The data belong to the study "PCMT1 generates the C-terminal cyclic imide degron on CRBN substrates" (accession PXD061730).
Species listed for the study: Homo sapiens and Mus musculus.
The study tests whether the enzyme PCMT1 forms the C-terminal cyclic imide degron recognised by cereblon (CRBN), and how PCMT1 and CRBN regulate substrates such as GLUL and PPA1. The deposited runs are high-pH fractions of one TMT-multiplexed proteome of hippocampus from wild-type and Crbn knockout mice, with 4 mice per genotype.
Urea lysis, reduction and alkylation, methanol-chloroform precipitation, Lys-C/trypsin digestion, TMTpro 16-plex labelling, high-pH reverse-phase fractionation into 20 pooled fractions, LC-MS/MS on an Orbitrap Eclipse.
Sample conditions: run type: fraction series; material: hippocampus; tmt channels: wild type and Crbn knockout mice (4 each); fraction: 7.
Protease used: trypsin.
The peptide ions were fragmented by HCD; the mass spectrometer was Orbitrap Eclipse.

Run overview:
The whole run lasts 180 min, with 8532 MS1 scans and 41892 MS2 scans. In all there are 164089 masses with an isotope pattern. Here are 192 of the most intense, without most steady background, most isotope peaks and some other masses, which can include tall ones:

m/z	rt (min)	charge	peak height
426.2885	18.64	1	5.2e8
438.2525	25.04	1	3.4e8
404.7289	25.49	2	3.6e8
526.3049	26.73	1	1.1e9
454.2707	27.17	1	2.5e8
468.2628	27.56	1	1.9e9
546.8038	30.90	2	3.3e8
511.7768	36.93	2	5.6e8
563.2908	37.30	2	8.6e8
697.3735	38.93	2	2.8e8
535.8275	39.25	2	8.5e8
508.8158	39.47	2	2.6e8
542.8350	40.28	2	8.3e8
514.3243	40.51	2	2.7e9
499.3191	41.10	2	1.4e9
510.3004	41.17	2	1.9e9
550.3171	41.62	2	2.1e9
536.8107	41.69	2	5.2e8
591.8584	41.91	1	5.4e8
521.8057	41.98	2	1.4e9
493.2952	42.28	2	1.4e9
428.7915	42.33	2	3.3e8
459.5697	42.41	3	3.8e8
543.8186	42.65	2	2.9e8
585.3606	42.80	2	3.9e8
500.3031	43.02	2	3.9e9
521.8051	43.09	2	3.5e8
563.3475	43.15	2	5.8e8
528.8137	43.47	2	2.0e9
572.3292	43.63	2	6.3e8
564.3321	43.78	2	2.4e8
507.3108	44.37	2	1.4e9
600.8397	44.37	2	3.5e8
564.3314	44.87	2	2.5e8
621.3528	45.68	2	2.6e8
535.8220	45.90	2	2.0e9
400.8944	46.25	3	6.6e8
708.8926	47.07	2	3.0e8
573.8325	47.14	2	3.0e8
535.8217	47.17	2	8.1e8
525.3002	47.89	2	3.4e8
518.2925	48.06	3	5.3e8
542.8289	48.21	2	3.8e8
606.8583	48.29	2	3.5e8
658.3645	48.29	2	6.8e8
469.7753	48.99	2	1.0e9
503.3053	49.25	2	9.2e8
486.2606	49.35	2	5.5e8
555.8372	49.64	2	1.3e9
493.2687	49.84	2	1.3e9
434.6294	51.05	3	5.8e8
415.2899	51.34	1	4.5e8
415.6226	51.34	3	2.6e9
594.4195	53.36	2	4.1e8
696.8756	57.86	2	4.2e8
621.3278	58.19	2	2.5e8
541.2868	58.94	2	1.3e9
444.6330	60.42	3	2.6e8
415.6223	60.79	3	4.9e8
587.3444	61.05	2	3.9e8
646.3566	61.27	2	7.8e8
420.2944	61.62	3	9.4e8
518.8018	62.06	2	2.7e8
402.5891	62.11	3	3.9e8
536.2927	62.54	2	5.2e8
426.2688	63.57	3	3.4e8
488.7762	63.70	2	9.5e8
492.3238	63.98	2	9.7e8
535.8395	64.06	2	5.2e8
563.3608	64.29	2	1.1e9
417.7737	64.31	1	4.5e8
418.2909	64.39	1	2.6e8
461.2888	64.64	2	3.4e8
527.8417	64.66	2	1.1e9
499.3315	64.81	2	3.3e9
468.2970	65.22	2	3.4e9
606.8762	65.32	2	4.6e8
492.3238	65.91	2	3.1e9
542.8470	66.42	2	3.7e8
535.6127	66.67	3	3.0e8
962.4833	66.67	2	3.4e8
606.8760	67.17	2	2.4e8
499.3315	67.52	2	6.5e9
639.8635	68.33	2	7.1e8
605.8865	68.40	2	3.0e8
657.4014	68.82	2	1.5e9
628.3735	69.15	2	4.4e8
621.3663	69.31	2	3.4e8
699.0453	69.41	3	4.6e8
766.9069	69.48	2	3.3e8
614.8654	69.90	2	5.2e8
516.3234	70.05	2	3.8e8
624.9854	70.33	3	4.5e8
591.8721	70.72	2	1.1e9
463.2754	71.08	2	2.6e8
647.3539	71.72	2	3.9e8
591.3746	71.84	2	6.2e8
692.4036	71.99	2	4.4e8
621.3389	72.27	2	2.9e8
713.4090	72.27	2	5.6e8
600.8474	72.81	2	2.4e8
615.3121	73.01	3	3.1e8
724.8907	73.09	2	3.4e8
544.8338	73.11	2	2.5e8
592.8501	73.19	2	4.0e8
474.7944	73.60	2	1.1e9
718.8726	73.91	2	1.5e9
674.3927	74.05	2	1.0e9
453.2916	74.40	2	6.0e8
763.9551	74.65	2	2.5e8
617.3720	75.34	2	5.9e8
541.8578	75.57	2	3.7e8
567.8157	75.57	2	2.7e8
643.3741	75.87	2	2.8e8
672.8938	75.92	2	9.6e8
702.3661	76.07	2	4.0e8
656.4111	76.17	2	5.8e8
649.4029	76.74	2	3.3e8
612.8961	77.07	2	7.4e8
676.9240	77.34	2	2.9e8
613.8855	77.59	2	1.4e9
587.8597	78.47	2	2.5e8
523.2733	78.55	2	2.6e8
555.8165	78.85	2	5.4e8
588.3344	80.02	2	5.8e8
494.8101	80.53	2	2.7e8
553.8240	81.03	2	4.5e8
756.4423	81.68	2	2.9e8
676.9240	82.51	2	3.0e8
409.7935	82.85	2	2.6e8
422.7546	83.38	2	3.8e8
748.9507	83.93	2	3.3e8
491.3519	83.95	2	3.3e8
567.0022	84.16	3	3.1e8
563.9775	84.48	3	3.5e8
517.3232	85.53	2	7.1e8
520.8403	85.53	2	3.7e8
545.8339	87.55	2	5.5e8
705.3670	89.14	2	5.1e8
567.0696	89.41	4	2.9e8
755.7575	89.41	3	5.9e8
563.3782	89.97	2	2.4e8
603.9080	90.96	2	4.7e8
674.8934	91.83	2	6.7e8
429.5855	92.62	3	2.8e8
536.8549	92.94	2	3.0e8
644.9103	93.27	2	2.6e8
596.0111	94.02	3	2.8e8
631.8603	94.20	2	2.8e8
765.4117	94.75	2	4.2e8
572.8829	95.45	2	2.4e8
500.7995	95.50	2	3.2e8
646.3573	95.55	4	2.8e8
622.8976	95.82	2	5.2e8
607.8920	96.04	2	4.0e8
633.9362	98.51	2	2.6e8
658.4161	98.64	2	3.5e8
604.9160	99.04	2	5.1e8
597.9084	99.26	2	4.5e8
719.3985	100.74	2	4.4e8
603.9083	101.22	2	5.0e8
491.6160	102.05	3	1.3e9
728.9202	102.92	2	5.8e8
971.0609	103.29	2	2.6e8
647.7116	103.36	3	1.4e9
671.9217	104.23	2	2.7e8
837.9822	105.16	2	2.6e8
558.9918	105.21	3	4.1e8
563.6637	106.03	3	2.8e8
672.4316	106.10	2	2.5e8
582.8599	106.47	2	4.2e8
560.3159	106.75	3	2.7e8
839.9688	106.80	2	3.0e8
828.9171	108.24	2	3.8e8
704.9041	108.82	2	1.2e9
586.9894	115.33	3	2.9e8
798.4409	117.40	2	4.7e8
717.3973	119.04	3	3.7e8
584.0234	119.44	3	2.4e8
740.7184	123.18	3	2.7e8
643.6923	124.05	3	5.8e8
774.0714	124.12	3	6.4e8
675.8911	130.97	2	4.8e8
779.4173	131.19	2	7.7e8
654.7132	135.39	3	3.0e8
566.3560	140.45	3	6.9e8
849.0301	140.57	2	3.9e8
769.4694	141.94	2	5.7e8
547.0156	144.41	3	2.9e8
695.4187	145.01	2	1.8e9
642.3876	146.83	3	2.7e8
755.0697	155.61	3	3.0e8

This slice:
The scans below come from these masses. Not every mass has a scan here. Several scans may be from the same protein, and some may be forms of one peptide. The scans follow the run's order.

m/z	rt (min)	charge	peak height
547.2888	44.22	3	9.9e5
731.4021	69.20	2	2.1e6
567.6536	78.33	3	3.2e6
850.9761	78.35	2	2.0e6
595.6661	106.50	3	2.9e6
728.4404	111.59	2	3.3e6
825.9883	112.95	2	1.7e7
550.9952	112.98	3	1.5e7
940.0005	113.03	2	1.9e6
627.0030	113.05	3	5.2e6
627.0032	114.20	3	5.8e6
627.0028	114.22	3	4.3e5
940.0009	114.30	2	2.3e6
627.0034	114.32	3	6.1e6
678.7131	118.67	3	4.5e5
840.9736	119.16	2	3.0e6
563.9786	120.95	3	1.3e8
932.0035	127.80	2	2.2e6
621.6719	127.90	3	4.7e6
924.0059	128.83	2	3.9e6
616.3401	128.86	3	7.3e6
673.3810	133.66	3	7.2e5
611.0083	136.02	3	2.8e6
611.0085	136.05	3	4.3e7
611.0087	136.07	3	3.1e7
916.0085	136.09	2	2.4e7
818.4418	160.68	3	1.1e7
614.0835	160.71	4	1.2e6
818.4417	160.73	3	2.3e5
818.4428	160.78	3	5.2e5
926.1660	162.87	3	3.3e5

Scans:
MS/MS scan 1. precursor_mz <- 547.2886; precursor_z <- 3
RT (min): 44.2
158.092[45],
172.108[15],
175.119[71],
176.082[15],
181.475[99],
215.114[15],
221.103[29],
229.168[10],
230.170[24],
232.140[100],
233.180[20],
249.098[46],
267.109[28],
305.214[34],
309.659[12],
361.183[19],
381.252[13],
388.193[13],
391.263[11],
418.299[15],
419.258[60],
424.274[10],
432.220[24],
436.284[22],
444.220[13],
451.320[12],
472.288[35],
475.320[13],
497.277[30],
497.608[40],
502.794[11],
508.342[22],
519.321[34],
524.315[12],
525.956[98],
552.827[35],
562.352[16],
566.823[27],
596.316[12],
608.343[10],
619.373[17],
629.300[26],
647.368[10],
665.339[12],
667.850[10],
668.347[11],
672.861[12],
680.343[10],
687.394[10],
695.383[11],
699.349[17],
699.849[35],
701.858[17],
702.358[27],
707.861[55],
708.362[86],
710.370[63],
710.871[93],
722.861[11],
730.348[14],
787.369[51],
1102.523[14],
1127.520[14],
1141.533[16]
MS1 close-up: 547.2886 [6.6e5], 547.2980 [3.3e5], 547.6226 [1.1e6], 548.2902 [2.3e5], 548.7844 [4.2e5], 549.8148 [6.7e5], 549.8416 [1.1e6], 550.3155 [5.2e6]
Candidate: (+304.21)-LGSGR(+14.02)GTGQM(+15.99)EGR
Reliability: fairly confident
Peak identities: 232.140 y2, 525.956 precursor-CH4SO+++, 175.119 y1, 787.369 y8-CH4SO, 158.092 y1-NH3, 305.214 intact tag, 566.823 b9++, 629.300 y6-CH4SO, 361.183 y3, 619.373 b4, 562.352 b3, 418.299 b1, 215.114 y2-NH3, 730.348 y7-CH4SO, 444.220 y4-CH4SO, 475.320 b2, 502.794 b8++

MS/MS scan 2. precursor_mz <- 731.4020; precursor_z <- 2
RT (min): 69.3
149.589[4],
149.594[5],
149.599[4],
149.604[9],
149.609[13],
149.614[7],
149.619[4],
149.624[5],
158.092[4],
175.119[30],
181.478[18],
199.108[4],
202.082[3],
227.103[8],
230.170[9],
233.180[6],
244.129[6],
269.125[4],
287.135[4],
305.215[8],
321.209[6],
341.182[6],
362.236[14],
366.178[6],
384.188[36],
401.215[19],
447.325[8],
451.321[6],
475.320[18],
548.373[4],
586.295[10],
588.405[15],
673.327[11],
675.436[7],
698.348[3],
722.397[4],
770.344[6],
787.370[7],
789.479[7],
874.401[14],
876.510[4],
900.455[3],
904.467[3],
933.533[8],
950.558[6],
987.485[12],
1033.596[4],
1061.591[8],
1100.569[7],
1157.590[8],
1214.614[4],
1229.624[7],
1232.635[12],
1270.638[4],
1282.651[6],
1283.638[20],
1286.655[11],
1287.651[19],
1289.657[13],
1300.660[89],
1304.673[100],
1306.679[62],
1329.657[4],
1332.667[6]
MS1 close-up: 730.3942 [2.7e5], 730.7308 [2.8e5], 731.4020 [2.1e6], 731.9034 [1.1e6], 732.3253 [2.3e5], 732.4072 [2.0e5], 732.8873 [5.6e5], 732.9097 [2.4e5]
Candidate: (+304.21)-GLLSNSGQPER
Reliability: confident
Peak identities: 384.188 y3-NH3, 175.119 y1, 401.215 y3, 475.320 b2, 588.405 b3, 362.236 b1, 874.401 y8, 987.485 y9, 673.327 y6, 586.295 y5, 447.325 a2, 933.533 b7, 305.215 intact tag, 1061.591 b8, 787.370 y7, 675.436 b4, 789.479 b5, 1100.569 y10, 770.344 y7-NH3, 876.510 b6, 287.135 y2-NH3, 158.092 y1-NH3, 722.397 precursor-H2O++, 1033.596 a8

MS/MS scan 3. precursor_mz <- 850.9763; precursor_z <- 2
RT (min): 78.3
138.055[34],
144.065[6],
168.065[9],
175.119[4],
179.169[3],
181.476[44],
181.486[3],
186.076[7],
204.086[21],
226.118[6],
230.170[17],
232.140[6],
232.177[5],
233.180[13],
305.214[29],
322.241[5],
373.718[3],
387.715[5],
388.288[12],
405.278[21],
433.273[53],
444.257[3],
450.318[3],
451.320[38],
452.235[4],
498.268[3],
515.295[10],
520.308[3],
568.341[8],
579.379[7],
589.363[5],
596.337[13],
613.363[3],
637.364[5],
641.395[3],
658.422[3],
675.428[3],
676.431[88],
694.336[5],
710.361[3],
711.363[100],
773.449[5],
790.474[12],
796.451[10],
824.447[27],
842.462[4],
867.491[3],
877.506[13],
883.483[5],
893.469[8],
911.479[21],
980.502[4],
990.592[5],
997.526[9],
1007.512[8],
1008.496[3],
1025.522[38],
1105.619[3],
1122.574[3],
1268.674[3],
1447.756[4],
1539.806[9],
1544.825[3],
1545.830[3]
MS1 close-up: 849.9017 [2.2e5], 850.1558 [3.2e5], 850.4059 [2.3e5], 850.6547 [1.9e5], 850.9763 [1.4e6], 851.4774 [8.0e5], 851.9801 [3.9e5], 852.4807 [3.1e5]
Candidate: (+304.21)-QYDISNPQK(+304.21)
Reliability: confident
Peak identities: 711.363 b3, 676.431 y3, 433.273 b1, 1025.522 b6, 451.320 y1, 305.214 intact tag, 824.447 b4, 911.479 b5, 405.278 a1, 596.337 b2, 877.506 y5, 790.474 y4, 796.451 a4, 997.526 a6, 893.469 b5-H2O, 1007.512 b6-H2O, 568.341 a2, 579.379 y2, 226.118 internal PQ, 694.336 b3-NH3, 773.449 y4-NH3, 990.592 y6, 883.483 a5, 842.462 precursor-NH3++, 1268.674 y8, 658.422 y3-H2O, 1105.619 y7, 1122.574 b7, 1008.496 b6-NH3

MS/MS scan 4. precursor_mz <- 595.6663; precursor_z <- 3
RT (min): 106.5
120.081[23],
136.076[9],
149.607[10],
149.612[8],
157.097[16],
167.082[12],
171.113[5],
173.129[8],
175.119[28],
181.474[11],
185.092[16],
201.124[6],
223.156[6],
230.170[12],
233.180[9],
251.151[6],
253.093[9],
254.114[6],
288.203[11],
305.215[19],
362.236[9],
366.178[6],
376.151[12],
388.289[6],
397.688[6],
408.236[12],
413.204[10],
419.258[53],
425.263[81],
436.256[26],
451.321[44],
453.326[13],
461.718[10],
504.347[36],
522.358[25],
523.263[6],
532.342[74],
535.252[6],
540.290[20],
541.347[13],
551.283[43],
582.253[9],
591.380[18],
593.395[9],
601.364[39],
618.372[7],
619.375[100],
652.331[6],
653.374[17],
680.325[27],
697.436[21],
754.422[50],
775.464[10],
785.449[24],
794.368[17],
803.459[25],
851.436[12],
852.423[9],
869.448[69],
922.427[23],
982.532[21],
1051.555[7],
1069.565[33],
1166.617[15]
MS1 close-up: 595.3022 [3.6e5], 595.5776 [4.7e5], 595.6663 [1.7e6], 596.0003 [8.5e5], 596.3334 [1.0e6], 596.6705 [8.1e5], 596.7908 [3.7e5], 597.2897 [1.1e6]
Candidate: (+304.21)-GGLSPSIDTLDHIR
Reliability: confident
Peak identities: 619.375 b4, 425.263 y3, 532.342 b3, 869.448 y7, 419.258 b2, 754.422 y6, 601.364 b4-H2O, 504.347 a3, 1069.565 y9, 175.119 y1, 803.459 b6, 785.449 b6-H2O, 982.532 y8, 540.290 y4, 305.215 intact tag, 591.380 a4, 653.374 y5, 185.092 internal SP, 157.097 internal SP-CO, 1166.617 y10, 167.082 internal SP-H2O, 851.436 y7-H2O, 408.236 y3-NH3, 288.203 y2, 775.464 a6, 413.204 internal PSID, 852.423 y7-NH3, 362.236 b1, 253.093 internal DH, 173.129 internal LS-CO, 1051.555 y9-H2O, 251.151 internal HI, 223.156 internal HI-CO, 366.178 internal LDH, 523.263 y4-NH3, 201.124 internal LS, 171.113 internal GL

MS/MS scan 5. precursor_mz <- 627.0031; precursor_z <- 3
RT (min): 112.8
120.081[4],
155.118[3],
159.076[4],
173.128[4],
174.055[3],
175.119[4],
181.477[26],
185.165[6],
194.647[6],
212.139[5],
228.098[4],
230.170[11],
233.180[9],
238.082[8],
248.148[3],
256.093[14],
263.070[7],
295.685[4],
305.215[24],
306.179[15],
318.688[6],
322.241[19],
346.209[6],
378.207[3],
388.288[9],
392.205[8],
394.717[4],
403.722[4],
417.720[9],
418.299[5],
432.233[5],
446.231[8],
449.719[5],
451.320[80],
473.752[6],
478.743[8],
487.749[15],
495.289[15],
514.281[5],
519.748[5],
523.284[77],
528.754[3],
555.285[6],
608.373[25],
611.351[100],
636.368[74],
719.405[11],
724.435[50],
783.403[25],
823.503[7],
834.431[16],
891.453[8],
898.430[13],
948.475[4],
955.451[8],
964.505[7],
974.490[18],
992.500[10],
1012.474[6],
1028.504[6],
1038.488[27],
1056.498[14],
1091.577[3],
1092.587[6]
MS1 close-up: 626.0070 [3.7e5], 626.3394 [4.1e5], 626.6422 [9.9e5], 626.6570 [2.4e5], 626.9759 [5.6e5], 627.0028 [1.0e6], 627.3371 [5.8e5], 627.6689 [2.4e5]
Candidate: (+304.21)-W(+31.99)LM(+15.99)DGTVLC(+57.02)K(+304.21)
Reliability: fairly confident
Peak identities: 611.351 y2, 451.320 y1, 523.284 b1, 636.368 b2, 724.435 y3, 1038.488 b6-H2O, 783.403 b3, 608.373 a2, 305.215 intact tag, 834.431 b4-CH4SO, 306.179 y2++, 495.289 a1, 1056.498 b6, 898.430 b4, 719.405 b3-CH4SO, 992.500 b6-CH4SO, 955.451 b5, 891.453 b5-CH4SO, 263.070 internal M(+15.99)D, 823.503 y4, 1028.504 a6, 159.076 internal GT

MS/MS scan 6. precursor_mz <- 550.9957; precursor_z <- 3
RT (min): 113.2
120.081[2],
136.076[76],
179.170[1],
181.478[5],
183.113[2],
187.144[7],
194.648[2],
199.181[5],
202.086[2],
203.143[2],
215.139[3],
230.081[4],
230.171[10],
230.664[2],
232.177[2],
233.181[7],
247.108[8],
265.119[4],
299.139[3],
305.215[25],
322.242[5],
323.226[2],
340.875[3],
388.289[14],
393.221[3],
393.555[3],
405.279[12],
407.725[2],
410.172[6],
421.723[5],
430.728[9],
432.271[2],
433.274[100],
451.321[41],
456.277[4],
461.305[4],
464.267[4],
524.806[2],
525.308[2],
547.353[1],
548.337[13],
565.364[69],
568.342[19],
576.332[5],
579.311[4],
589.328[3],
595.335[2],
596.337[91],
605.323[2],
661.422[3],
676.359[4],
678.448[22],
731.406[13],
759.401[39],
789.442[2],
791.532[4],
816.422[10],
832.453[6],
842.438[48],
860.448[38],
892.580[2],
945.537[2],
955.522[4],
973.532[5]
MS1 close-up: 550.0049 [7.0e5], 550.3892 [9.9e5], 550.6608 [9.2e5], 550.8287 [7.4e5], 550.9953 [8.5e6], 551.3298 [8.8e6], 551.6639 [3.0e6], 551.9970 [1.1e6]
Candidate: (+304.21)-QYYTLLNK(+304.21)
Reliability: confident
Peak identities: 433.274 b1, 596.337 b2, 136.076 imm. Y, 565.364 y2, 842.438 b4-H2O, 451.321 y1, 759.401 b3, 860.448 b4, 305.215 intact tag, 678.448 y3, 568.342 a2, 548.337 y2-NH3, 731.406 a3, 405.279 a1, 247.108 internal YT-H2O, 187.144 internal TL-CO, 832.453 a4, 973.532 b5, 955.522 b5-H2O, 265.119 internal YT, 579.311 b2-NH3, 791.532 y4, 661.422 y3-NH3, 215.139 internal TL, 945.537 a5, 892.580 y5, 547.353 y2-H2O

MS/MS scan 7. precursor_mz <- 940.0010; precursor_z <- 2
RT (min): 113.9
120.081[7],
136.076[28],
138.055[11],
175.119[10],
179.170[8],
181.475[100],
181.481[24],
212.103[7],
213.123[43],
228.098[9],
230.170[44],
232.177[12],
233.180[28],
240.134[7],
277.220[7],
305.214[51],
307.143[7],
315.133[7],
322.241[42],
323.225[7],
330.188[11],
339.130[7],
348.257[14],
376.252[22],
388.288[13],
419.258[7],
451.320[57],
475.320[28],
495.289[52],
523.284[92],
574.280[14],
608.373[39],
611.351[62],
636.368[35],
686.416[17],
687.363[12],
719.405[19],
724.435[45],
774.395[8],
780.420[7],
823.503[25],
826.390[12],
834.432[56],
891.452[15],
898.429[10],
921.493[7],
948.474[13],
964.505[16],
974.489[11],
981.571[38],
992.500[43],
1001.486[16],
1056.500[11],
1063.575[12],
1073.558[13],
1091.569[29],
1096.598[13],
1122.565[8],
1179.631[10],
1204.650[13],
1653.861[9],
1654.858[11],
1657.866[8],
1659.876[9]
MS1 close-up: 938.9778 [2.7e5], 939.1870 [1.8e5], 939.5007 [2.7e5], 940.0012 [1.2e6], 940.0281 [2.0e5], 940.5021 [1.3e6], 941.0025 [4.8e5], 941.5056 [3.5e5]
Same neutral mass as scan 5, at another charge. Recurring here: that scan's b1, b2, b4, b6, y1, y2, y3 and y4.
Candidate: (+304.21)-W(+31.99)LM(+15.99)DGTVLC(+57.02)K(+304.21)
Reliability: fairly confident
Peak identities: 523.284 b1, 611.351 y2, 451.320 y1, 834.432 b4-CH4SO, 495.289 a1, 305.214 intact tag, 724.435 y3, 992.500 b6-CH4SO, 608.373 a2, 981.571 y6, 636.368 b2, 1091.569 b7-CH4SO, 823.503 y4, 719.405 b3-CH4SO, 891.452 b5-CH4SO, 1096.598 y7, 1204.650 b8-CH4SO, 1056.500 b6, 1179.631 y8-CH4SO, 898.429 b4

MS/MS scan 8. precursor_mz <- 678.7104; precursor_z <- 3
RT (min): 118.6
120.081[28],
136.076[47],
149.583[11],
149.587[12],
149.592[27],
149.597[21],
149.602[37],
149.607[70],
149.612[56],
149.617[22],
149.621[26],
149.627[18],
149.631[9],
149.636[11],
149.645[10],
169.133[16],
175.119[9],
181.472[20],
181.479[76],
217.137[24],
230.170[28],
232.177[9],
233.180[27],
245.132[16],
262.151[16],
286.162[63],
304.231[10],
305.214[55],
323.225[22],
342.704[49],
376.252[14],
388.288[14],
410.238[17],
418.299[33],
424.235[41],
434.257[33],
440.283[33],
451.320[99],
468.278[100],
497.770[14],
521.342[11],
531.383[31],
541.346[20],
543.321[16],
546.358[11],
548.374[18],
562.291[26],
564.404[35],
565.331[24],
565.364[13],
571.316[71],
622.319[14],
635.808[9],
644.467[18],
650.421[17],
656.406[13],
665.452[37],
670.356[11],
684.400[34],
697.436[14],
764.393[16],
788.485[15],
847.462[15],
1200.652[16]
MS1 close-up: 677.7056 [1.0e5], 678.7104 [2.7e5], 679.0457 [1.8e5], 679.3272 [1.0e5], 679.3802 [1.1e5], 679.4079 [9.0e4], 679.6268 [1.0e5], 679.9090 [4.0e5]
Candidate: (+304.21)-EHLYFEM(+15.99)VTIK(+304.21)
Reliability: confident
Peak identities: 451.320 y1, 571.316 b2, 286.162 b2++, 305.214 intact tag, 342.704 b3++, 136.076 imm. Y, 424.235 b4++, 665.452 y3, 564.404 y2, 684.400 b3, 434.257 b1, 120.081 imm. F, 562.291 b6++, 543.321 a2, 847.462 b4, 497.770 b5++, 656.406 a3, 635.808 b7++

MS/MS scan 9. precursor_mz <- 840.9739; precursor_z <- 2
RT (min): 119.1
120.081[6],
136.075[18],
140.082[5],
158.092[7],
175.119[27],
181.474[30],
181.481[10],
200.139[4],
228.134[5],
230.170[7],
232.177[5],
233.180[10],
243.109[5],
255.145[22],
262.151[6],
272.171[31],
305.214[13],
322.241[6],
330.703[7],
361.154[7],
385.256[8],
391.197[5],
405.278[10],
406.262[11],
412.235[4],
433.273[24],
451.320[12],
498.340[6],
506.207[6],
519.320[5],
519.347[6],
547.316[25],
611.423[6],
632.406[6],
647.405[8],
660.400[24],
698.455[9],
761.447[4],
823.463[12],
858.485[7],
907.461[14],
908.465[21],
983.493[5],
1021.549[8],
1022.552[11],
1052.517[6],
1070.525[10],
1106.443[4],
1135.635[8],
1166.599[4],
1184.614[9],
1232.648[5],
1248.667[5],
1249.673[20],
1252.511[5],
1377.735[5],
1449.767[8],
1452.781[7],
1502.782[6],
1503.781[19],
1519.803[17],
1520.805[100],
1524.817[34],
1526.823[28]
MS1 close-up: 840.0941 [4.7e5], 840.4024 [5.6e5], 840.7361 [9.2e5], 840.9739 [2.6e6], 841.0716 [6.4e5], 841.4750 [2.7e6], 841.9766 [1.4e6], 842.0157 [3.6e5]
Candidate: (+304.21)-QNIYC(+57.02)SLIIPR
Reliability: confident
Peak identities: 272.171 y2, 175.119 y1, 547.316 b2, 660.400 b3, 433.273 b1, 255.145 y2-NH3, 136.075 imm. Y, 305.214 intact tag, 823.463 b4, 405.278 a1, 1070.525 b6, 698.455 y6, 1021.549 y8, 385.256 y3, 361.154 internal C(+57.02)SL, 158.092 y1-NH3, 858.485 y7, 498.340 y4, 632.406 a3, 611.423 y5, 1052.517 b6-H2O, 1248.667 y10, 519.320 a2, 391.197 internal NIY, 983.493 b5

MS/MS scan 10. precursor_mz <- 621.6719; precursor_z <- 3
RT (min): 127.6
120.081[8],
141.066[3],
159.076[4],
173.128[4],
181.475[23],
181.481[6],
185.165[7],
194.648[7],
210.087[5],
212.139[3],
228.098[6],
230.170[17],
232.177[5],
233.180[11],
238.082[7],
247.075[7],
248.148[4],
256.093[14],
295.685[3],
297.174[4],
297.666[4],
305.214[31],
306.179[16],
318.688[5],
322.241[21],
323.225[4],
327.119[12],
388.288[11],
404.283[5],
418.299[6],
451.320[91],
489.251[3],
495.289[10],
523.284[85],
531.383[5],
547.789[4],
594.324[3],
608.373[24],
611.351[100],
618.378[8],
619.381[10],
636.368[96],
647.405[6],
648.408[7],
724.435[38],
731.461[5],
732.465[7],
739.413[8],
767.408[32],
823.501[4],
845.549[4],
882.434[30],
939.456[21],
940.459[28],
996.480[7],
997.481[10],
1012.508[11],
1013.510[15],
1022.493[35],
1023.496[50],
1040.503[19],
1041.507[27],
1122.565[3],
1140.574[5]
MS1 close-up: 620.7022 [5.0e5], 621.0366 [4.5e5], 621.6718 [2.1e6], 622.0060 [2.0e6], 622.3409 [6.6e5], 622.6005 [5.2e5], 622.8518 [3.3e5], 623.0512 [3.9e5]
Compared with scan 7, this peptide measures about 15.99 Da lighter. Shared peaks include scan 7's b1, b2, y1, y2, y3 and y4. Shifted by that mass: scan 7's b4 to 882.434, b6 to 1040.503.
Candidate: (+304.21)-W(+31.99)LMDGTVLC(+57.02)K(+304.21)
Reliability: fairly confident
Peak identities: 611.351 y2, 636.368 b2, 451.320 y1, 523.284 b1, 724.435 y3, 1022.493 b6-H2O, 767.408 b3, 305.214 intact tag, 882.434 b4, 608.373 a2, 939.456 b5, 1040.503 b6, 306.179 y2++, 1012.508 a6, 495.289 a1, 739.413 a3, 247.075 internal MD, 297.666 y2-NH3++, 159.076 internal GT, 823.501 y4, 141.066 internal GT-H2O, 594.324 y2-NH3

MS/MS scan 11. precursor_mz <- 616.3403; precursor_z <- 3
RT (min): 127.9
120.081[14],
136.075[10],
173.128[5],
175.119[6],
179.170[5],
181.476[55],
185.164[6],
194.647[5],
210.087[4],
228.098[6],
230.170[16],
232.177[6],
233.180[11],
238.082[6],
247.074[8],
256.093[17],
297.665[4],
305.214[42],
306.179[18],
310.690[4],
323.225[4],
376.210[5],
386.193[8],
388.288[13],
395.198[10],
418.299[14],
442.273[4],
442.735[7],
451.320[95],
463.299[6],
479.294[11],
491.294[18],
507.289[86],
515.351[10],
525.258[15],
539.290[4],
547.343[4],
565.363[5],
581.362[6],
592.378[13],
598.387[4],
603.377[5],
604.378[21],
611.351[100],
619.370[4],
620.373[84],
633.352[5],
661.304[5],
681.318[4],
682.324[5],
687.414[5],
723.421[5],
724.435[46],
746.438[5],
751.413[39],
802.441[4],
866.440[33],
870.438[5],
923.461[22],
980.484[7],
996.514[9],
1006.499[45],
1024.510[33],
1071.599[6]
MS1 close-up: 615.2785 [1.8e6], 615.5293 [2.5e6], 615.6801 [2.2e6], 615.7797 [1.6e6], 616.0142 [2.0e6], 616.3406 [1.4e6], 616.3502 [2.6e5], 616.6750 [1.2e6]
Compared with scan 7, the neutral mass is about 31.99 Da lighter. Recurring here: scan 7's y1, y2 and y3. Moved by the same mass: scan 7's b1 to 491.294, b2 to 604.378, b4 to 866.440, b6 to 1024.510.
Candidate: (+304.21)-WLM(+15.99)DGTVLC(+57.02)K(+304.21)
Reliability: fairly confident
Peak identities: 611.351 y2, 451.320 y1, 724.435 y3, 1006.499 b6-H2O, 305.214 intact tag, 751.413 b3, 866.440 b4, 1024.510 b6, 923.461 b5, 604.378 b2, 306.179 y2++, 491.294 b1, 996.514 a6, 463.299 a1, 723.421 a3, 687.414 b3-CH4SO, 802.441 b4-CH4SO, 297.665 y2-NH3++

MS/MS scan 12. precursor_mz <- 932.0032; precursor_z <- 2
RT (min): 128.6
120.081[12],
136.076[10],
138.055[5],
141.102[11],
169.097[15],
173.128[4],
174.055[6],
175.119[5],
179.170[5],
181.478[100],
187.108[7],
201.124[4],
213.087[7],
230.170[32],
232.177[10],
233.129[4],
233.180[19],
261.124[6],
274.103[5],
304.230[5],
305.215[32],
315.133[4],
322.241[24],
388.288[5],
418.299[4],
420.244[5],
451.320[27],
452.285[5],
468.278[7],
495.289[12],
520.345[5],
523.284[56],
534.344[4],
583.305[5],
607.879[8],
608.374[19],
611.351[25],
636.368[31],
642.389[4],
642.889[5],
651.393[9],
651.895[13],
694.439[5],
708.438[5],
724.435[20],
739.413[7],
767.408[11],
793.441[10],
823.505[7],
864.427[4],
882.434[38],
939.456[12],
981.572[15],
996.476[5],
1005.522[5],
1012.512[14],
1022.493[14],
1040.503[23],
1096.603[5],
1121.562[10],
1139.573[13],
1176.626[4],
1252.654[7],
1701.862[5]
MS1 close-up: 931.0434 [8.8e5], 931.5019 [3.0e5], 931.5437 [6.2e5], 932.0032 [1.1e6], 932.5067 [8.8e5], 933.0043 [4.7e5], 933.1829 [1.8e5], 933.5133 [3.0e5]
The same neutral mass as scan 10, at another charge. The peaks in common include that scan's b3, b4, b5, b6, y1, y2, y3 and y4.
Candidate: (+304.21)-W(+31.99)LMDGTVLC(+57.02)K(+304.21)
Reliability: fairly confident
Peak identities: 523.284 b1, 882.434 b4, 305.215 intact tag, 636.368 b2, 451.320 y1, 611.351 y2, 1040.503 b6, 724.435 y3, 608.374 a2, 981.572 y6, 1022.493 b6-H2O, 1012.512 a6, 1139.573 b7, 939.456 b5, 495.289 a1, 767.408 b3, 1121.562 b7-H2O, 823.505 y4, 1252.654 b8, 739.413 a3, 1096.603 y7, 274.103 internal DGT, 201.124 internal TV, 173.128 internal TV-CO, 864.427 b4-H2O

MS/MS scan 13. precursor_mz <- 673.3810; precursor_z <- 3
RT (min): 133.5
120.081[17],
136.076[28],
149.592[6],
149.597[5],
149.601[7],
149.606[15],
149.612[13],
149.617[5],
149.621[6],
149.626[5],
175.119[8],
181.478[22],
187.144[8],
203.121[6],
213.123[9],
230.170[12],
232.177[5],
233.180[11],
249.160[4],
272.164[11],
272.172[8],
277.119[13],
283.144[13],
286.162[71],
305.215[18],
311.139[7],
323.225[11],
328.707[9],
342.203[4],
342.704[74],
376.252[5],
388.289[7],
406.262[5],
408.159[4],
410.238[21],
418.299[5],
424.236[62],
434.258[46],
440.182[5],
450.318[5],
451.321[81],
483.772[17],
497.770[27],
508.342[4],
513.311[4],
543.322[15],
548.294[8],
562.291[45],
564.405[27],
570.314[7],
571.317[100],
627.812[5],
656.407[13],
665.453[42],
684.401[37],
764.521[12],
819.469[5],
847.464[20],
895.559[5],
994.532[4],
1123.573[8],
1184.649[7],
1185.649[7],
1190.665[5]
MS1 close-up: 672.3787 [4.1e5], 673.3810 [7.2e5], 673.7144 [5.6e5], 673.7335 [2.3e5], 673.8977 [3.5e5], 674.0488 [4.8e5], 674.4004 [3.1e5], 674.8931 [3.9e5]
Relative to scan 8, the neutral mass is about 15.99 Da lighter. The peaks in common include that scan's b3++, b4, b4++, b5++, b6++, y1, y2 and y3. Moved by the same mass, divided by the ion's charge: that scan's b7++ to 627.812.
Candidate: (+304.21)-EHLYFEMVTIK(+304.21)
Reliability: confident
Peak identities: 571.317 b2, 451.321 y1, 342.704 b3++, 286.162 b2++, 424.236 b4++, 434.258 b1, 562.291 b6++, 665.453 y3, 684.401 b3, 136.076 imm. Y, 497.770 b5++, 564.405 y2, 847.464 b4, 305.215 intact tag, 120.081 imm. F, 543.322 a2, 283.144 internal YF-CO, 656.407 a3, 277.119 internal FE, 764.521 y4, 1123.573 b6, 311.139 internal YF, 440.182 internal YFE, 406.262 a1, 895.559 y5, 627.812 b7++, 819.469 a4, 994.532 b5, 408.159 internal FEM

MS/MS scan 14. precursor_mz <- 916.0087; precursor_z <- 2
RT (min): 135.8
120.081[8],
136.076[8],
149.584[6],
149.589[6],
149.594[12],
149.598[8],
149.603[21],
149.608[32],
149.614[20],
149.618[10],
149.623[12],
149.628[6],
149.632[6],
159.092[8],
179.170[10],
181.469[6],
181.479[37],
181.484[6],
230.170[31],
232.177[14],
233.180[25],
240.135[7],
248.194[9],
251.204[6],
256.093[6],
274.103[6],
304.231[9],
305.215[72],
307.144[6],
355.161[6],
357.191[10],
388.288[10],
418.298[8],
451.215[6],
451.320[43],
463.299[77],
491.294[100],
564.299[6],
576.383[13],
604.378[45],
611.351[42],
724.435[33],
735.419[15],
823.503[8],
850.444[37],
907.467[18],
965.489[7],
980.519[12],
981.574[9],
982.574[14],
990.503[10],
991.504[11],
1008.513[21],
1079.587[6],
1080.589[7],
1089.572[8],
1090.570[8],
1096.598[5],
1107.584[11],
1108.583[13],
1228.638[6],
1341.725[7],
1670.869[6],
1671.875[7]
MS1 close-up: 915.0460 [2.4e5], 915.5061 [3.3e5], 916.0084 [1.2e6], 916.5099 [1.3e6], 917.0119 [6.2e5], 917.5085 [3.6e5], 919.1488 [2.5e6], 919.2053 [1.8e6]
Compared with scan 11, this peptide measures about 16.00 Da lighter. The peaks in common include scan 11's b1, b2, y1, y2 and y3. Shifted by that mass: that scan's b3 to 735.419, b4 to 850.444, b5 to 907.467, b6 to 1008.513.
Candidate: (+304.21)-WLMDGTVLC(+57.02)K(+304.21)
Reliability: confident
Peak identities: 491.294 b1, 463.299 a1, 305.215 intact tag, 604.378 b2, 451.320 y1, 611.351 y2, 850.444 b4, 724.435 y3, 1008.513 b6, 907.467 b5, 735.419 b3, 1108.583 b7 M+1, 576.383 a2, 980.519 a6, 1107.584 b7, 991.504 b6-H2O M+1, 990.503 b6-H2O, 981.574 y6, 823.503 y4, 1090.570 b7-H2O M+1, 159.092 imm. W, 1089.572 b7-H2O, 1080.589 a7 M+1, 274.103 internal DGT, 256.093 internal DGT-H2O, 1079.587 a7, 1096.598 y7

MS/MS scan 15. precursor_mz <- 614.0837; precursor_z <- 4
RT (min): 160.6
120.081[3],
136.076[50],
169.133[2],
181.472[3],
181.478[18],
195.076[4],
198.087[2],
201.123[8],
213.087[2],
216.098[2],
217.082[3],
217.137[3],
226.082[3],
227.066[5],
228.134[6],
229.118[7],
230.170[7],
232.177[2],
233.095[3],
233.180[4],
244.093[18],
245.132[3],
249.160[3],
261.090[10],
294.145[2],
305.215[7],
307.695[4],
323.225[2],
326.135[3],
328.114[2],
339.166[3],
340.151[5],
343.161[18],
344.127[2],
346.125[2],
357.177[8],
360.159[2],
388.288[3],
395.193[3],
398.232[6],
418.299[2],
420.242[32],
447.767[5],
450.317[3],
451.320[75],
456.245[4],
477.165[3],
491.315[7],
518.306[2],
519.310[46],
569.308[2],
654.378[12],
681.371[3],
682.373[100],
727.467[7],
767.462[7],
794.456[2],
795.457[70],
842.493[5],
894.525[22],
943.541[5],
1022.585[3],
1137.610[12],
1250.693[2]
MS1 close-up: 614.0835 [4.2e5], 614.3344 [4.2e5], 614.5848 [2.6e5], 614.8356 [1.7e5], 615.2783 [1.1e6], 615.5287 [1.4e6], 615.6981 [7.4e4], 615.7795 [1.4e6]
Candidate: (+304.21)-DVYIVQDLMETDLYK(+304.21)
Reliability: confident
Peak identities: 682.373 b3, 451.320 y1, 795.457 b4, 136.076 imm. Y, 519.310 b2, 420.242 b1, 894.525 b5, 244.093 internal QD, 343.161 internal VQD, 654.378 a3, 1137.610 b7, 261.090 internal ME, 201.123 internal DL-CO, 357.177 internal QDL, 727.467 y3, 491.315 a2, 305.215 intact tag, 229.118 internal DL, 767.462 a4, 228.134 internal VQ, 943.541 y5, 842.493 y4, 456.245 internal IVQD, 307.695 y2++, 217.137 internal LM-CO, 233.095 internal ME-CO, 217.082 internal TD, 1022.585 b6, 477.165 internal METD, 245.132 internal LM, 328.114 internal ETD-H2O, 346.125 internal ETD, 360.159 internal DLM, 1250.693 b8, 216.098 internal QD-CO

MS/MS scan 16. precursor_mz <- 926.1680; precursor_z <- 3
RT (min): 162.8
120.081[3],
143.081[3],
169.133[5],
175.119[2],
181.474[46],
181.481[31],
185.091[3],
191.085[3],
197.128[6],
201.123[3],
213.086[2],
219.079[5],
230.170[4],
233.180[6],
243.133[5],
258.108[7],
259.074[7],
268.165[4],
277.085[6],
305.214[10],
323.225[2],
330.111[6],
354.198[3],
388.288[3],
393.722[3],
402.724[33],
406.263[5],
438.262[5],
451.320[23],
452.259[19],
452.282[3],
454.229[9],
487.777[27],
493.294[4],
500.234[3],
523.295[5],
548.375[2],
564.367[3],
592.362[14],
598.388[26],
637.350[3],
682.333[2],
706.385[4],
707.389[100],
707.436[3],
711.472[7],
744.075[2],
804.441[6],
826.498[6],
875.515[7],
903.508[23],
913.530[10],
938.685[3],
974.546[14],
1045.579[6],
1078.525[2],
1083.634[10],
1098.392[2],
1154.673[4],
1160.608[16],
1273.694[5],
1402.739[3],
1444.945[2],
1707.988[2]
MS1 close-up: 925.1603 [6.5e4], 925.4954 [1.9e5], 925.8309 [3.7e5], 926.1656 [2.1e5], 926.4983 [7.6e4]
Candidate: (+304.21)-TSVDPVAADLEM(+15.99)AAGLSDIFK(+304.21) at M+2
Reliability: confident
Peak identities: 707.389 b4, 598.388 y2, 451.320 y1, 903.508 b6, 1160.608 b9, 592.362 b3, 974.546 b7, 1083.634 y7, 305.214 intact tag, 913.530 y5, 454.229 internal PVAAD, 711.472 y3, 875.515 a6, 258.108 internal AAD, 259.074 internal EM(+15.99)-H2O, 826.498 y4, 804.441 b5, 197.128 internal PV, 277.085 internal EM(+15.99), 1045.579 b8, 219.079 internal M(+15.99)A, 169.133 internal PV-CO, 1273.694 b10, 406.263 b1, 243.133 internal LE, 268.165 internal PVA, 493.294 b2, 1154.673 y8, 1402.739 b11, 143.081 internal AA, 191.085 internal M(+15.99)A-CO, 564.367 a3, 120.081 imm. F, 201.123 internal LS, 185.091 internal DP-CO, 213.086 internal DP

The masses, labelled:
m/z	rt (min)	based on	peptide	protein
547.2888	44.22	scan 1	(+304.21)-LGSGR(+14.02)GTGQM(+15.99)EGR	G3bp2
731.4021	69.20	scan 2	(+304.21)-GLLSNSGQPER	G3bp2
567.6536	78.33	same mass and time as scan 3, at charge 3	(+304.21)-QYDISNPQK(+304.21)	Selenbp2 (or a close relative)
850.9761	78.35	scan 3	(+304.21)-QYDISNPQK(+304.21)	Selenbp2 (or a close relative)
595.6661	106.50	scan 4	(+304.21)-GGLSPSIDTLDHIR	Ppp2ca (or a close relative)
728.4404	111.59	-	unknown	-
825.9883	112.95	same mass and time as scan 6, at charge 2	(+304.21)-QYYTLLNK(+304.21)	G3bp2
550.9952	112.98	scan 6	(+304.21)-QYYTLLNK(+304.21)	G3bp2
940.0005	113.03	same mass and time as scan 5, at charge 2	(+304.21)-W(+31.99)LM(+15.99)DGTVLC(+57.02)K(+304.21)	Tagln3
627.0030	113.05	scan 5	(+304.21)-W(+31.99)LM(+15.99)DGTVLC(+57.02)K(+304.21)	Tagln3
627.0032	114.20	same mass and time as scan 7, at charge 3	(+304.21)-W(+31.99)LM(+15.99)DGTVLC(+57.02)K(+304.21)	Tagln3
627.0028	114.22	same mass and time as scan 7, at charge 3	(+304.21)-W(+31.99)LM(+15.99)DGTVLC(+57.02)K(+304.21)	Tagln3
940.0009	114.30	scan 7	(+304.21)-W(+31.99)LM(+15.99)DGTVLC(+57.02)K(+304.21)	Tagln3
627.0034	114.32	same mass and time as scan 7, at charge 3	(+304.21)-W(+31.99)LM(+15.99)DGTVLC(+57.02)K(+304.21)	Tagln3
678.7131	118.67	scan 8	(+304.21)-EHLYFEM(+15.99)VTIK(+304.21)	Nomo1
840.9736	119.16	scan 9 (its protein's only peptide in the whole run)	(+304.21)-QNIYC(+57.02)SLIIPR	Ccdc127 (rests on one peptide)
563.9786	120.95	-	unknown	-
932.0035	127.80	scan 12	(+304.21)-W(+31.99)LMDGTVLC(+57.02)K(+304.21)	Tagln3
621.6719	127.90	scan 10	(+304.21)-W(+31.99)LMDGTVLC(+57.02)K(+304.21)	Tagln3
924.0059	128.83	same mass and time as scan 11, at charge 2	(+304.21)-WLM(+15.99)DGTVLC(+57.02)K(+304.21)	Tagln3
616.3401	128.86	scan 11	(+304.21)-WLM(+15.99)DGTVLC(+57.02)K(+304.21)	Tagln3
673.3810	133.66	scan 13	(+304.21)-EHLYFEMVTIK(+304.21)	Nomo1
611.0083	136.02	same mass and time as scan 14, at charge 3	(+304.21)-WLMDGTVLC(+57.02)K(+304.21)	Tagln3
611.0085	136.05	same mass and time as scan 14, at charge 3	(+304.21)-WLMDGTVLC(+57.02)K(+304.21)	Tagln3
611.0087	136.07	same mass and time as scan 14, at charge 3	(+304.21)-WLMDGTVLC(+57.02)K(+304.21)	Tagln3
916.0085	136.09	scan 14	(+304.21)-WLMDGTVLC(+57.02)K(+304.21)	Tagln3
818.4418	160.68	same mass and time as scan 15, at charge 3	(+304.21)-DVYIVQDLMETDLYK(+304.21)	Mapk1 (or a close relative)
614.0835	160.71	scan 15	(+304.21)-DVYIVQDLMETDLYK(+304.21)	Mapk1 (or a close relative)
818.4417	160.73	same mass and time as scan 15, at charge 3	(+304.21)-DVYIVQDLMETDLYK(+304.21)	Mapk1 (or a close relative)
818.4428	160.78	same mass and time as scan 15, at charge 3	(+304.21)-DVYIVQDLMETDLYK(+304.21)	Mapk1 (or a close relative)
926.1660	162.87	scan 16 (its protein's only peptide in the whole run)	(+304.21)-TSVDPVAADLEM(+15.99)AAGLSDIFK(+304.21) at M+2	Ccdc127 (rests on one peptide)

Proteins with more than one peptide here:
- Scans 1, 2 and 6: 3 peptides of Ras GTPase-activating protein-binding protein 2 (G3bp2, P97379). These scans cover residues 18-25, 96-106 and 464-476 of its 482 residues.
- Scans 9 and 16: 2 peptides of Coiled-coil domain-containing protein 127 (Ccdc127, Q3TC33). These scans cover residues 170-180 and 194-214 of its 260 residues.